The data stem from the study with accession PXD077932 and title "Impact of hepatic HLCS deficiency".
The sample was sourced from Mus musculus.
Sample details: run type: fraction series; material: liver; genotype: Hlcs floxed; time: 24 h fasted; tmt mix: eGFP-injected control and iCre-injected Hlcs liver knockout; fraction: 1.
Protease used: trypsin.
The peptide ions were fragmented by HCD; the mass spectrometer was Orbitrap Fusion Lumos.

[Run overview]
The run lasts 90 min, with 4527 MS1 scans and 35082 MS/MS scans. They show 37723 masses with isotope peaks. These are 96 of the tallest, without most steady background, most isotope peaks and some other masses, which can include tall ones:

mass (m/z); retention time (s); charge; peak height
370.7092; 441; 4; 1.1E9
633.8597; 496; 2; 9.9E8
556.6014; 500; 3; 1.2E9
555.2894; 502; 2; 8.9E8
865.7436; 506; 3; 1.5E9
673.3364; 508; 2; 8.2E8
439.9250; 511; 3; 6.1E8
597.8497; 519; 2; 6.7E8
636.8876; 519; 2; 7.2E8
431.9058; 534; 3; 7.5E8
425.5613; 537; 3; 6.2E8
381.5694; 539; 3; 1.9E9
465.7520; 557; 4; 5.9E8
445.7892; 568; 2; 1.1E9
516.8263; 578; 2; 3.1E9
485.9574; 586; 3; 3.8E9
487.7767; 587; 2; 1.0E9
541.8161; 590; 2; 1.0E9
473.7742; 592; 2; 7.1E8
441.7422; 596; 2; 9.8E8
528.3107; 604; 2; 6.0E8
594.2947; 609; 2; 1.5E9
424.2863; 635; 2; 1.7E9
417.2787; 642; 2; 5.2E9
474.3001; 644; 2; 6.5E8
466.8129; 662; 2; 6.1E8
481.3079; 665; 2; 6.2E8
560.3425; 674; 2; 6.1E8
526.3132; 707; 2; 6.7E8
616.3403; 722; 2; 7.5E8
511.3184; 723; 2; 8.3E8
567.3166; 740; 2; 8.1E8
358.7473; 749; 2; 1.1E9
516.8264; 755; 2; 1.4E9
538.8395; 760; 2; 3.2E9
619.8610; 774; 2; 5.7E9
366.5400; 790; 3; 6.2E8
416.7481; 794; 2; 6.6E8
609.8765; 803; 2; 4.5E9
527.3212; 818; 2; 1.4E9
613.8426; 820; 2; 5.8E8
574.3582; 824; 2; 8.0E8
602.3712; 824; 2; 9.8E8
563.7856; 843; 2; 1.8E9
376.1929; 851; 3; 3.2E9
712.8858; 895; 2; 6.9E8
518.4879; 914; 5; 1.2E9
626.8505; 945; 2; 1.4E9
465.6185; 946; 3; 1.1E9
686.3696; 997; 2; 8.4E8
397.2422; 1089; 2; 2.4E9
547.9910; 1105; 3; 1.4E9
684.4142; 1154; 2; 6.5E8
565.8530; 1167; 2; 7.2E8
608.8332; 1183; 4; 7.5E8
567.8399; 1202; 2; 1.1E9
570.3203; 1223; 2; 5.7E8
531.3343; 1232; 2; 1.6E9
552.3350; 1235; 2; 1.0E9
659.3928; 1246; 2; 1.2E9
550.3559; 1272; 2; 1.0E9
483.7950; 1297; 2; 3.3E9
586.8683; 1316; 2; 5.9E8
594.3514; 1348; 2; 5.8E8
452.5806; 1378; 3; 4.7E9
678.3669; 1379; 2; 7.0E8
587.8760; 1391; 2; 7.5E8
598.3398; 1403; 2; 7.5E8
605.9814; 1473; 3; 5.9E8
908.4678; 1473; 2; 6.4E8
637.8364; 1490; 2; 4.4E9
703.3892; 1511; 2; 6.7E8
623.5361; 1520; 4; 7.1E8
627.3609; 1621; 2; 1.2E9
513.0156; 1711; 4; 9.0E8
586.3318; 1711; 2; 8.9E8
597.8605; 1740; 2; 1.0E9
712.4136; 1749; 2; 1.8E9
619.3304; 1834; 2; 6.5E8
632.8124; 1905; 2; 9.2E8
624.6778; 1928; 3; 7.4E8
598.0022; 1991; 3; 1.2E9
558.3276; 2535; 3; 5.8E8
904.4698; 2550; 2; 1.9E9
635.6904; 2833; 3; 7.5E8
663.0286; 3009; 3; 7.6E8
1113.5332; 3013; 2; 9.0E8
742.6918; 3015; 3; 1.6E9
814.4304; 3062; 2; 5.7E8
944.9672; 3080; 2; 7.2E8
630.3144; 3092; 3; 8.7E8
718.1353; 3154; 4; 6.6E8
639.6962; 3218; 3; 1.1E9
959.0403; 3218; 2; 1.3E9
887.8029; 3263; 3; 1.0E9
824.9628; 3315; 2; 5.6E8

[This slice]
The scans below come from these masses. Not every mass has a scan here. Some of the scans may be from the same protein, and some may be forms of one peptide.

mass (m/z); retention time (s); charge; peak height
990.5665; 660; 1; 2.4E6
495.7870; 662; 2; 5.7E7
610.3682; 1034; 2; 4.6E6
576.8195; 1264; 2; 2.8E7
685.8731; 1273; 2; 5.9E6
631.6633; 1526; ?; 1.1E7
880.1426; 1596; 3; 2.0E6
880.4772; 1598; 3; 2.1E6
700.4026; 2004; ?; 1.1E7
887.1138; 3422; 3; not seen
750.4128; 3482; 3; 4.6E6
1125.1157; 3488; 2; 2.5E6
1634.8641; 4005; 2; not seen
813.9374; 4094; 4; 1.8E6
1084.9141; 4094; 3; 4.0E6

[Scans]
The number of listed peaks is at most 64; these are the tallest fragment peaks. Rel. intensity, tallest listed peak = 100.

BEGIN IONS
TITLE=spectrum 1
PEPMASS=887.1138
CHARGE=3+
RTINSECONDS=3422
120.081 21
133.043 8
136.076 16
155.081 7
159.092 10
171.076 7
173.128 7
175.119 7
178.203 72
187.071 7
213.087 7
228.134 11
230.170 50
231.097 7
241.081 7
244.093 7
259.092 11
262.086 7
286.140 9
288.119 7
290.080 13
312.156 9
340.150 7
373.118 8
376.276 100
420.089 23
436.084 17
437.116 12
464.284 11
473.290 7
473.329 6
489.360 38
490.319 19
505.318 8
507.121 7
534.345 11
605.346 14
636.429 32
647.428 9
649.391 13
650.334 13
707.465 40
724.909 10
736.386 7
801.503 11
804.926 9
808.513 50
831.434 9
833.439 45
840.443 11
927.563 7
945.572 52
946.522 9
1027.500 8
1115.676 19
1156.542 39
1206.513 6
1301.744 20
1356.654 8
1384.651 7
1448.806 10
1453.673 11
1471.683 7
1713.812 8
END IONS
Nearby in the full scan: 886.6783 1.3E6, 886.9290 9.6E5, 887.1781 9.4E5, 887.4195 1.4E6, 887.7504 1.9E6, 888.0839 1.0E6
Peptide: IREYFGGFGEVESIELPMDNK(+229.16)
Reliability: firm, 99%
Source protein: Heterogeneous nuclear ribonucleoprotein D0 (Hnrnpd, Q60668)
Interpreted peaks: F immonium at 120.081; Y immonium at 136.076; cleaved tag at 230.170; internal GEV at 286.140; y1+ at 376.276; y2-NH3+ at 473.290; y2+ at 490.319; y3+ at 605.346; y4+ at 736.386; y5+ at 833.439; y6+ at 946.522; b9+ at 1027.500; b10+ at 1156.542; a12+ at 1356.654; b12+ at 1384.651; b13-H2O+ at 1453.673; b13+ at 1471.683; b15+ at 1713.812

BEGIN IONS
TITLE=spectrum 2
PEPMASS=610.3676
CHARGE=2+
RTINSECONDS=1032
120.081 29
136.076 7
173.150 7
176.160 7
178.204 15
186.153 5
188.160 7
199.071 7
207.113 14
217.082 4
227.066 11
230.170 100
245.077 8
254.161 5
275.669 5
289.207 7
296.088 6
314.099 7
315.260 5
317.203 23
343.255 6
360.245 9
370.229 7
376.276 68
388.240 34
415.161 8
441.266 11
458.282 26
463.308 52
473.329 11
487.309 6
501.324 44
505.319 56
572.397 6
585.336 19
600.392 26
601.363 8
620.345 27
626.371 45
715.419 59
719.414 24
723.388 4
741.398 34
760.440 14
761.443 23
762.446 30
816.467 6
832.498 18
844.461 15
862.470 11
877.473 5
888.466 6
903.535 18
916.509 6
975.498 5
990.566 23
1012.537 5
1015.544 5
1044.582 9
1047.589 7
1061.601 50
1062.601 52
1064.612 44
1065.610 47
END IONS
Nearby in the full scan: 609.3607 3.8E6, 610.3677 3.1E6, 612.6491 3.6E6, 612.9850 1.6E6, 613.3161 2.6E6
Peptide: (+229.16)-SALVDEK(+229.16)
Reliability: firm, 99%
Source protein: Glutaredoxin-related protein 5, mitochondrial (Glrx5, Q80Y14)
Interpreted peaks: cleaved tag at 230.170; a1+ at 289.207; b1+ at 317.203; a2+ at 360.245; b2-H2O+ at 370.229; y1+ at 376.276; b2+ at 388.240; a3+ at 473.329; y2-H2O+ at 487.309; b3+ at 501.324; y2+ at 505.319; a4+ at 572.397; b4+ at 600.392; p-H2O++ at 601.363; y3+ at 620.345; b5+ at 715.419; y4+ at 719.414; a6+ at 816.467; y5+ at 832.498; b6+ at 844.461; y6+ at 903.535

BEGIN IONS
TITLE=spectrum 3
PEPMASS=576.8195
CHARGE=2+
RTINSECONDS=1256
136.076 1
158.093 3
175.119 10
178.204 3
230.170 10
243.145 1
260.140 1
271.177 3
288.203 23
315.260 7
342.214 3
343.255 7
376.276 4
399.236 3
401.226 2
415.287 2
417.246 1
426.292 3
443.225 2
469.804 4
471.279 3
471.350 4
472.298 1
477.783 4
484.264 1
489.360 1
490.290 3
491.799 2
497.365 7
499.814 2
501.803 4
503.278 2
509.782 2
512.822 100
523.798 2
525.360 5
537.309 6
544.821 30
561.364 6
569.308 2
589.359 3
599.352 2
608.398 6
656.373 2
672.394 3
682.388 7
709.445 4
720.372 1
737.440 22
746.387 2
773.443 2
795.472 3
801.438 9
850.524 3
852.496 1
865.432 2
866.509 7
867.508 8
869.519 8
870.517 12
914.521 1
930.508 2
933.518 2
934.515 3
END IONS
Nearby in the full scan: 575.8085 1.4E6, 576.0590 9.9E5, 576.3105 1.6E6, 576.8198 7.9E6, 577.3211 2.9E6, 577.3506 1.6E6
Peptide: (+229.16)-LM(+15.99)VM(+15.99)EIR
Reliability: firm, 99%
Source protein: Proteasome activator complex subunit 1 (Psme1, P97371)
Interpreted peaks: y1-NH3+ at 158.093; y1+ at 175.119; cleaved tag at 230.170; y2-NH3+ at 271.177; y2+ at 288.203; a1+ at 315.260; b1+ at 343.255; y3-H2O+ at 399.236; y3+ at 417.246; b2-CH4SO+ at 426.292; b2+ at 490.290; b3-CH4SO+ at 525.360; p-CH4SO++ at 544.821; a3+ at 561.364; b3+ at 589.359; y5-CH4SO+ at 599.352; b4-CH4SO+ at 672.394; y6-CH4SO+ at 746.387; b5-CH4SO+ at 801.438; b5+ at 865.432; b6-CH4SO+ at 914.521

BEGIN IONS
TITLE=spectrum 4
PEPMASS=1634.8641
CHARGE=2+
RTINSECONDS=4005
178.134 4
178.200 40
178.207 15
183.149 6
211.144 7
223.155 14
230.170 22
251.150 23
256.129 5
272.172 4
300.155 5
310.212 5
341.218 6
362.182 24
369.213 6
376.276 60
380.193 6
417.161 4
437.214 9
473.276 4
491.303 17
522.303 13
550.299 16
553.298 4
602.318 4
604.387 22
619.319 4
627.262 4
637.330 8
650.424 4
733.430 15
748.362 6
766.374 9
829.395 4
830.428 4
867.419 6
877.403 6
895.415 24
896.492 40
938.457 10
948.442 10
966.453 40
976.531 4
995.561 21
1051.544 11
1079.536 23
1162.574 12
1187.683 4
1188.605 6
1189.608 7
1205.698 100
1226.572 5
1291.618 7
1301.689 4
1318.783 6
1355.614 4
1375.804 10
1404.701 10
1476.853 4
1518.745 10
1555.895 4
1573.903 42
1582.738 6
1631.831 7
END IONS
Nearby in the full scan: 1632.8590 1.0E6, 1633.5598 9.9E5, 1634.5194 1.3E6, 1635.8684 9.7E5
Peptide: HLEGLSEEAIM(+15.99)ELNLPTGIPIVYELDK(+229.16)
Reliability: firm, 99%
Source protein: Phosphoglycerate mutase 1 (Pgam1, Q9DBJ1)
Interpreted peaks: internal LP-CO at 183.149; internal LP at 211.144; a2+ at 223.155; cleaved tag at 230.170; b2+ at 251.150; internal PTG at 256.129; internal LEG at 300.155; internal PIV at 310.212; internal LNL at 341.218; b3-H2O+ at 362.182; internal LPTG at 369.213; y1+ at 376.276; b3+ at 380.193; internal SEEA at 417.161; b4+ at 437.214; internal PIVY at 473.276; y2+ at 491.303; a5+ at 522.303; b5+ at 550.299; internal PIVYE at 602.318; y3+ at 604.387; b6-H2O+ at 619.319; b6+ at 637.330; y4+ at 733.430; b7-H2O+ at 748.362; b7+ at 766.374; a8+ at 867.419; b8-H2O+ at 877.403; b8+ at 895.415; y5+ at 896.492; b17-H2O++ at 938.457; b9-H2O+ at 948.442; b9+ at 966.453; y6+ at 995.561; a10+ at 1051.544; b10+ at 1079.536; b11-CH4SO+ at 1162.574; y8+ at 1205.698; b11+ at 1226.572; b12-CH4SO+ at 1291.618; y9+ at 1318.783; b12+ at 1355.614; y10+ at 1375.804; b13-CH4SO+ at 1404.701; y11+ at 1476.853; b14-CH4SO+ at 1518.745; y12-H2O+ at 1555.895; y12+ at 1573.903; b14+ at 1582.738; b15-CH4SO+ at 1631.831

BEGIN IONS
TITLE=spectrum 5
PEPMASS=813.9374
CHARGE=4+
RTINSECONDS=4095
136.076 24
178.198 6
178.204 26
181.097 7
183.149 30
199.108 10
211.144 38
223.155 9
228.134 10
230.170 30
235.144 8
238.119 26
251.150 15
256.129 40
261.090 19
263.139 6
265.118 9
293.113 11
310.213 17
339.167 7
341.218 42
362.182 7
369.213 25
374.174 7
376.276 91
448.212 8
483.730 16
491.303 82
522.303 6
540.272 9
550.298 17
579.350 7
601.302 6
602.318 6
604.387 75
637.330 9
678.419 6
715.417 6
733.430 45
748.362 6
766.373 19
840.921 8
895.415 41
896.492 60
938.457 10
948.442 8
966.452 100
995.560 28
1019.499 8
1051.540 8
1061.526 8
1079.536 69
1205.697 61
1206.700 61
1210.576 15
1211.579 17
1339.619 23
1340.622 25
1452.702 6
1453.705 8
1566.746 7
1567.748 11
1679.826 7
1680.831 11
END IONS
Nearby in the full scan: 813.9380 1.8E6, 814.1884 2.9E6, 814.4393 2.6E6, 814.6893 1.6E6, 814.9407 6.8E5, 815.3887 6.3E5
Compared with scan 4, the neutral mass is about 15.99 Da lighter. The peaks in common include that scan's b10+, y1+, y2+, y3+, y4+, y5+, y6+ and y8+. Shifted by that mass: scan 4's b11+ to 1210.576, b12+ to 1339.619, b14+ to 1566.746.
Peptide: HLEGLSEEAIMELNLPTGIPIVYELDK(+229.16)
Reliability: firm, 99%
Source protein: Phosphoglycerate mutase 1 (Pgam1, Q9DBJ1)
Interpreted peaks: Y immonium at 136.076; internal PT-H2O at 181.097; internal LP-CO at 183.149; internal PT at 199.108; internal LP at 211.144; a2+ at 223.155; internal LN at 228.134; cleaved tag at 230.170; internal VY-CO at 235.144; internal PTG-H2O at 238.119; b2+ at 251.150; internal PTG at 256.129; internal ME at 261.090; internal VY at 263.139; internal YE-CO at 265.118; internal YE at 293.113; internal PIV at 310.213; internal LNL at 341.218; b3-H2O+ at 362.182; internal LPTG at 369.213; internal IME at 374.174; y1+ at 376.276; b8++ at 448.212; b9++ at 483.730; y2+ at 491.303; a5+ at 522.303; b10++ at 540.272; b5+ at 550.298; internal PTGIPI at 579.350; internal PIVYE at 602.318; y3+ at 604.387; b6+ at 637.330; y4-H2O+ at 715.417; y4+ at 733.430; b7-H2O+ at 748.362; b7+ at 766.373; b8+ at 895.415; y5+ at 896.492; a9+ at 938.457; b9-H2O+ at 948.442; b9+ at 966.452; y6+ at 995.560; a10+ at 1051.540; b10-H2O+ at 1061.526; b10+ at 1079.536; y8+ at 1205.697; y8+ 13C at 1206.700; b11+ at 1210.576; b11+ 13C at 1211.579; b12+ at 1339.619; b12+ 13C at 1340.622; b13+ at 1452.702; b13+ 13C at 1453.705; b14+ at 1566.746; b14+ 13C at 1567.748; b15+ at 1679.826; b15+ 13C at 1680.831

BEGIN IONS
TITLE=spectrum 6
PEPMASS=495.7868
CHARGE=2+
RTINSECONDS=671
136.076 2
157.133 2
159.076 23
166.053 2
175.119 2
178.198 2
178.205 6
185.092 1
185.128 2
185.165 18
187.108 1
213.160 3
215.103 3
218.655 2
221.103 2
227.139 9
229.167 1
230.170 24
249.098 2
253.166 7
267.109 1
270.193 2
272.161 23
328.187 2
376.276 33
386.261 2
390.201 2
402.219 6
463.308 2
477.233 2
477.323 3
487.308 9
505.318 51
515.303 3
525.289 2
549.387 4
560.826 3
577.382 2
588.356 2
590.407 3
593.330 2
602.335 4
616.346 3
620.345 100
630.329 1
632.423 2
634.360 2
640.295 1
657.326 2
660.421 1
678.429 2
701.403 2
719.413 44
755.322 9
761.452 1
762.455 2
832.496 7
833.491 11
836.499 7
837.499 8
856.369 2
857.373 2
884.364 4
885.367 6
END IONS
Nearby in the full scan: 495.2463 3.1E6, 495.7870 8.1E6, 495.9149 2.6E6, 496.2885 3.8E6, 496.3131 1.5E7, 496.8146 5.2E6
Against scan 2, the neutral mass is about 229.16 Da lighter. The peaks in common include that scan's y1+, y2+, y3+, y4+ and y5+. Moved by the same mass: scan 2's b2+ to 159.076, b3+ to 272.161.
Peptide: SALVDEK(+229.16)
Reliability: firm, 98%
Source protein: Glutaredoxin-related protein 5, mitochondrial (Glrx5, Q80Y14)
Interpreted peaks: internal AL-CO at 157.133; b2+ at 159.076; internal AL at 185.128; internal LV-CO at 185.165; internal VD-CO at 187.108; internal LV at 213.160; internal VD at 215.103; cleaved tag at 230.170; b3+ at 272.161; internal LVD at 328.187; y1+ at 376.276; y2-H2O+ at 487.308; y2+ at 505.318; y3-H2O+ at 602.335; y3+ at 620.345; y4-H2O+ at 701.403; y4+ at 719.413; y5+ at 832.496

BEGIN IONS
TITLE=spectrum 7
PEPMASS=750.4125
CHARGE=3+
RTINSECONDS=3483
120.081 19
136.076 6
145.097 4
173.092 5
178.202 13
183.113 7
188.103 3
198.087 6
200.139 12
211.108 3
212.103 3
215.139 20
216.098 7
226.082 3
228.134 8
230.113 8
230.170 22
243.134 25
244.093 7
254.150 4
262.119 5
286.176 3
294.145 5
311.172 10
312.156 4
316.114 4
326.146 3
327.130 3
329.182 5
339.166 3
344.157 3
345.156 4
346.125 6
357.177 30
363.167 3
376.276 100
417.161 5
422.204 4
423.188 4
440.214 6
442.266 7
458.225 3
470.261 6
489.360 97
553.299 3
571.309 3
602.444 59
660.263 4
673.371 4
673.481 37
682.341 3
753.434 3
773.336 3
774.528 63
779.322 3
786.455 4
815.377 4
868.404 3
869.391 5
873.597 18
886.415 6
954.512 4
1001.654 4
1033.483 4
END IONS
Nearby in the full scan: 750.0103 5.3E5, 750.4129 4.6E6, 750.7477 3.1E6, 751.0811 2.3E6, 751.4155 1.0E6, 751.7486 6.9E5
Peptide: IENLTEDAFNTQVTALIK(+229.16)
Reliability: firm, 99%
Source protein: Nardilysin (Nrdc, Q8BHG1)
Interpreted peaks: F immonium at 120.081; internal TA-CO at 145.097; internal TA at 173.092; internal NT-CO at 188.103; internal NT-H2O at 198.087; internal NL-CO at 200.139; internal TQ-H2O at 212.103; a2+ at 215.139; internal NT at 216.098; internal EN-H2O at 226.082; internal NL at 228.134; internal TQ at 230.113; cleaved tag at 230.170; b2+ at 243.134; internal EN at 244.093; internal FN at 262.119; internal TAL at 286.176; internal EDA at 316.114; internal NTQ-H2O at 326.146; a3+ at 329.182; b3-H2O+ at 339.166; internal NTQ at 344.157; internal FNT-H2O at 345.156; internal TED at 346.125; b3+ at 357.177; internal FNT at 363.167; y1+ at 376.276; internal TEDA at 417.161; a4+ at 442.266; internal ENLT at 458.225; b4+ at 470.261; y2+ at 489.360; b5-H2O+ at 553.299; b5+ at 571.309; y3+ at 602.444; y4+ at 673.481; b6-H2O+ at 682.341; y5+ at 774.528; b7+ at 815.377; b8-H2O+ at 868.404; b8-NH3+ at 869.391; y6+ at 873.597; b8+ at 886.415; y7+ at 1001.654; b9+ at 1033.483

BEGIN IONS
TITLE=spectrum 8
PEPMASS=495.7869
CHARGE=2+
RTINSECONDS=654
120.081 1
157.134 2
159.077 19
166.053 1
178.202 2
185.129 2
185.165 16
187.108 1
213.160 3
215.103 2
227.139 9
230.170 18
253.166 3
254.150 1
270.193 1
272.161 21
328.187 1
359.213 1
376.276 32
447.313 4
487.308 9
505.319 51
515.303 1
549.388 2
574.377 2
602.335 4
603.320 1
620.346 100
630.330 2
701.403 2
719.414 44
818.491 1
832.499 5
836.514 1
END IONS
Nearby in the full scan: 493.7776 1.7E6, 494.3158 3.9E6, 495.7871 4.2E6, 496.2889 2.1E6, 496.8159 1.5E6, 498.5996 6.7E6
The same precursor as scan 6 and at about the same time. Recurring here: that scan's b2+, b3+, y1+, y2+, y3+, y4+ and y5+.
Peptide: SALVDEK(+229.16)
Reliability: firm, 99%
Source protein: Glutaredoxin-related protein 5, mitochondrial (Glrx5, Q80Y14)
Interpreted peaks: internal AL-CO at 157.134; b2+ at 159.077; internal AL at 185.129; internal LV-CO at 185.165; internal VD-CO at 187.108; internal LV at 213.160; internal VD at 215.103; cleaved tag at 230.170; b3-H2O+ at 254.150; b3+ at 272.161; internal LVD at 328.187; y1+ at 376.276; y2-H2O+ at 487.308; y2+ at 505.319; y3-H2O+ at 602.335; y3-NH3+ at 603.320; y3+ at 620.346; y4-H2O+ at 701.403; y4+ at 719.414; y5+ at 832.499

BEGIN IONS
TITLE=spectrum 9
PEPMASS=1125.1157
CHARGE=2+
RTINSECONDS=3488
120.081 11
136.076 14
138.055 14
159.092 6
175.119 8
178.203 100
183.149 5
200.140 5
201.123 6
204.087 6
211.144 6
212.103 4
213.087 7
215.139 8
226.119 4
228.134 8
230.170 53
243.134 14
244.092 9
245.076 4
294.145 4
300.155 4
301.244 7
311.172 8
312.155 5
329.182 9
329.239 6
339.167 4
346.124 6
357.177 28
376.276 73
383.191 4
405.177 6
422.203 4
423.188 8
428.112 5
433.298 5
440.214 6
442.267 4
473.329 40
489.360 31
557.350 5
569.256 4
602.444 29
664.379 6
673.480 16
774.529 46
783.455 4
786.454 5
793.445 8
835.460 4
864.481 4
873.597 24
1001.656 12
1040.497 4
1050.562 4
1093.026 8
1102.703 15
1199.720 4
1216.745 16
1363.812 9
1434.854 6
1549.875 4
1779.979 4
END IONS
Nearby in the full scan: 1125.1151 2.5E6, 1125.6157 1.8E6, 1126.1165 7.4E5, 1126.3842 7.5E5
The same neutral mass as scan 7, in a different charge state and at about the same time. Shared peaks include scan 7's b3+, y1+, y2+, y3+, y4+, y5+, y6+ and y7+.
Peptide: IENLTEDAFNTQVTALIK(+229.16)
Reliability: firm, 99%
Source protein: Nardilysin (Nrdc, Q8BHG1)
Interpreted peaks: F immonium at 120.081; internal NL-CO at 200.140; internal VT at 201.123; a2+ at 215.139; internal NL at 228.134; cleaved tag at 230.170; b2+ at 243.134; internal EN at 244.092; internal ED at 245.076; a3+ at 329.182; b3-H2O+ at 339.167; internal TED at 346.124; b3+ at 357.177; y1+ at 376.276; y2+ at 489.360; y3+ at 602.444; y4+ at 673.480; y5+ at 774.529; y6+ at 873.597; y7+ at 1001.656; y8+ at 1102.703; y9-NH3+ at 1199.720; y9+ at 1216.745; y10+ at 1363.812; y11+ at 1434.854; y12+ at 1549.875; y14+ at 1779.979

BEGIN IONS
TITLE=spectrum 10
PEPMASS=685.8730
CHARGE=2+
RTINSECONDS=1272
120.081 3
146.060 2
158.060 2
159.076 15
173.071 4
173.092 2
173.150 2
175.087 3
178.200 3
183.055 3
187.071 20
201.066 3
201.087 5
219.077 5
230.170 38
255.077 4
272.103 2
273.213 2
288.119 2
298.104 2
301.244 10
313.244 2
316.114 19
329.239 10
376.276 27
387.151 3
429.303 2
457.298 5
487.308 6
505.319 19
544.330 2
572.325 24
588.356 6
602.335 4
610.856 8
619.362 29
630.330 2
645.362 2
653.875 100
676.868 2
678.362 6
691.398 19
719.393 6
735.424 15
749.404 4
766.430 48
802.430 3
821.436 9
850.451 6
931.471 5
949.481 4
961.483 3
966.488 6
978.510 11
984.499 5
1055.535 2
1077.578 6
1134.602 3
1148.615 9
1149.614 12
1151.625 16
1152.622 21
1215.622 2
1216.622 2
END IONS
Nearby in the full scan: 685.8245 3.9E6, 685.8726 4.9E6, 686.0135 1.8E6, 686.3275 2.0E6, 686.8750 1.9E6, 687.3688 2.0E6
Peptide: (+229.16)-VQDFM(+15.99)EK(+229.16)
Reliability: firm, 99%
Source protein: Phospholipase B-like 1 (Plbd1, Q8VCI0)
Interpreted peaks: F immonium at 120.081; cleaved tag at 230.170; a1+ at 301.244; b1+ at 329.239; y1+ at 376.276; a2+ at 429.303; b2+ at 457.298; y2-H2O+ at 487.308; y2+ at 505.319; a3+ at 544.330; b3+ at 572.325; y3-CH4SO+ at 588.356; p-CH4SO++ at 653.875; p-H2O++ at 676.868; a4+ at 691.398; b4+ at 719.393; y4-CH4SO+ at 735.424; b5-CH4SO+ at 802.430; y5-CH4SO+ at 850.451; b6-CH4SO+ at 931.471; y6-CH4SO+ at 978.510

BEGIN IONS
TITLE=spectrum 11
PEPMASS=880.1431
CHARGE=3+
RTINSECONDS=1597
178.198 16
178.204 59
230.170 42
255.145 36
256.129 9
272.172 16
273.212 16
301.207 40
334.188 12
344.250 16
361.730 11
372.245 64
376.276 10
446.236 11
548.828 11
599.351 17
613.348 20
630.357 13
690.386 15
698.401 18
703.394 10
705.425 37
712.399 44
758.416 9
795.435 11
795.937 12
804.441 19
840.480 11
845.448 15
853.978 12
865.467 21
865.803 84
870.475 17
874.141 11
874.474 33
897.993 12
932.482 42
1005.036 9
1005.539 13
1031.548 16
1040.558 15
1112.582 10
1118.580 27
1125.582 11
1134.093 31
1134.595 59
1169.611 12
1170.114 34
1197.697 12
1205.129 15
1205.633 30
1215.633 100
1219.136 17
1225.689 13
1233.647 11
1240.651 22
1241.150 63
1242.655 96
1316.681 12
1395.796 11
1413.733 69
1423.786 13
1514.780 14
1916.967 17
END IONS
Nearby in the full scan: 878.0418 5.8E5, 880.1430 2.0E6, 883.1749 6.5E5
Peptide: (+229.16)-AAPPRPGTFTPTPSVSSQALSSPR
Reliability: firm, 99%
Source protein: Endothelial cell-selective adhesion molecule (Esam, Q925F2)
Interpreted peaks: cleaved tag at 230.170; y2-NH3+ at 255.145; internal PGT at 256.129; y2+ at 272.172; a1+ at 273.212; b1+ at 301.207; a2+ at 344.250; b5++ at 361.730; b2+ at 372.245; y4+ at 446.236; b10++ at 613.348; y6+ at 630.357; b12-H2O++ at 703.394; b5-NH3+ at 705.425; b12++ at 712.399; y7+ at 758.416; b14-H2O++ at 795.435; b14-H2O++ 13C at 795.937; b14++ at 804.441; y8+ at 845.448; b15++ at 853.978; p-H2O+++ at 874.141; p-NH3+++ at 874.474; y9+ at 932.482; b18++ at 1005.036; b18++ 13C at 1005.539; y10+ at 1031.548; b19++ at 1040.558; y11+ at 1118.580; y22-NH3++ at 1125.582; y22++ at 1134.093; y22++ 13C at 1134.595; y23++ at 1169.611; a10+ at 1197.697; y12+ at 1215.633; b10+ at 1225.689; y13+ at 1316.681; a12+ at 1395.796; y14+ at 1413.733; b12+ at 1423.786; y15+ at 1514.780; y19+ at 1916.967

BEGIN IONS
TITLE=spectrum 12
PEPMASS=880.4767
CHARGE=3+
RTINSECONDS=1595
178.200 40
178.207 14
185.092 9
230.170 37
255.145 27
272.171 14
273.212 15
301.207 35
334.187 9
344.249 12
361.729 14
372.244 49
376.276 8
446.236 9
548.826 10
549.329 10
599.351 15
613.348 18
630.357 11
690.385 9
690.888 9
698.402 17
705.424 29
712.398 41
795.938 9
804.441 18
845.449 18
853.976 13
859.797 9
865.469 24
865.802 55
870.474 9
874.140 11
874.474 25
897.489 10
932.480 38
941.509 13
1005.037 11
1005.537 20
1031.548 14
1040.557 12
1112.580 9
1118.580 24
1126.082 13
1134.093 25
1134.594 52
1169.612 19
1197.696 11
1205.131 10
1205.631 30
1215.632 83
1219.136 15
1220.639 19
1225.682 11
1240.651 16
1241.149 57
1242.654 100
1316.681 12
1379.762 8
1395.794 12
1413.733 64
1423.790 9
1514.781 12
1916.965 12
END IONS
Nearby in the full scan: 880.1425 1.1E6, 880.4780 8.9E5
Peptide: (+229.16)-AAPPRPGTFTPTPSVSSQALSSPR as its M+1 isotope
Reliability: firm, 99%
Source protein: Endothelial cell-selective adhesion molecule (Esam, Q925F2)
Interpreted peaks: internal PS at 185.092; cleaved tag at 230.170; y2-NH3+ at 255.145; y2+ at 272.171; a1+ at 273.212; b1+ at 301.207; a2+ at 344.249; b5++ at 361.729; b2+ at 372.244; y4+ at 446.236; b10++ at 613.348; y6+ at 630.357; b5-NH3+ at 705.424; b12++ at 712.398; b14++ at 804.441; y8+ at 845.449; b15++ at 853.976; p-H2O+++ at 874.140; p-NH3+++ at 874.474; b16++ at 897.489; y9+ at 932.480; b18++ at 1005.037; b18++ 13C at 1005.537; y10+ at 1031.548; b19++ at 1040.557; y11+ at 1118.580; y22++ at 1134.093; y22++ 13C at 1134.594; y23++ at 1169.612; a10+ at 1197.696; y12+ at 1215.632; b10+ at 1225.682; y13+ at 1316.681; a12+ at 1395.794; y14+ at 1413.733; b12+ at 1423.790; y15+ at 1514.781; y19+ at 1916.965

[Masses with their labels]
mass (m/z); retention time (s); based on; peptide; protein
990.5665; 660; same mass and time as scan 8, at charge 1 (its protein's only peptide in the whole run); SALVDEK(+229.16); Glrx5 (rests on one peptide)
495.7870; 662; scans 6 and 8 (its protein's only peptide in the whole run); SALVDEK(+229.16); Glrx5 (rests on one peptide)
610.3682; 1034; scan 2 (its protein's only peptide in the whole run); (+229.16)-SALVDEK(+229.16); Glrx5 (rests on one peptide)
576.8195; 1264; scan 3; (+229.16)-LM(+15.99)VM(+15.99)EIR; Psme1
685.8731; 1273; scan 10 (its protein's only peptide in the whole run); (+229.16)-VQDFM(+15.99)EK(+229.16); Plbd1 (rests on one peptide)
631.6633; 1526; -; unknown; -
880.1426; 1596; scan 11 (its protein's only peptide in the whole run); (+229.16)-AAPPRPGTFTPTPSVSSQALSSPR; Esam (rests on one peptide)
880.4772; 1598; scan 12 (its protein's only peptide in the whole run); (+229.16)-AAPPRPGTFTPTPSVSSQALSSPR as its M+1 isotope; Esam (rests on one peptide)
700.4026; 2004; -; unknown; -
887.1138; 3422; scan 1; IREYFGGFGEVESIELPMDNK(+229.16); Hnrnpd
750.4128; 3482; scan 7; IENLTEDAFNTQVTALIK(+229.16); Nrdc
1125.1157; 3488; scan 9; IENLTEDAFNTQVTALIK(+229.16); Nrdc
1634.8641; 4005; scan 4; HLEGLSEEAIM(+15.99)ELNLPTGIPIVYELDK(+229.16); Pgam1
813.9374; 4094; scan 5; HLEGLSEEAIMELNLPTGIPIVYELDK(+229.16); Pgam1
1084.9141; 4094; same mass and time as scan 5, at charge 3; HLEGLSEEAIMELNLPTGIPIVYELDK(+229.16); Pgam1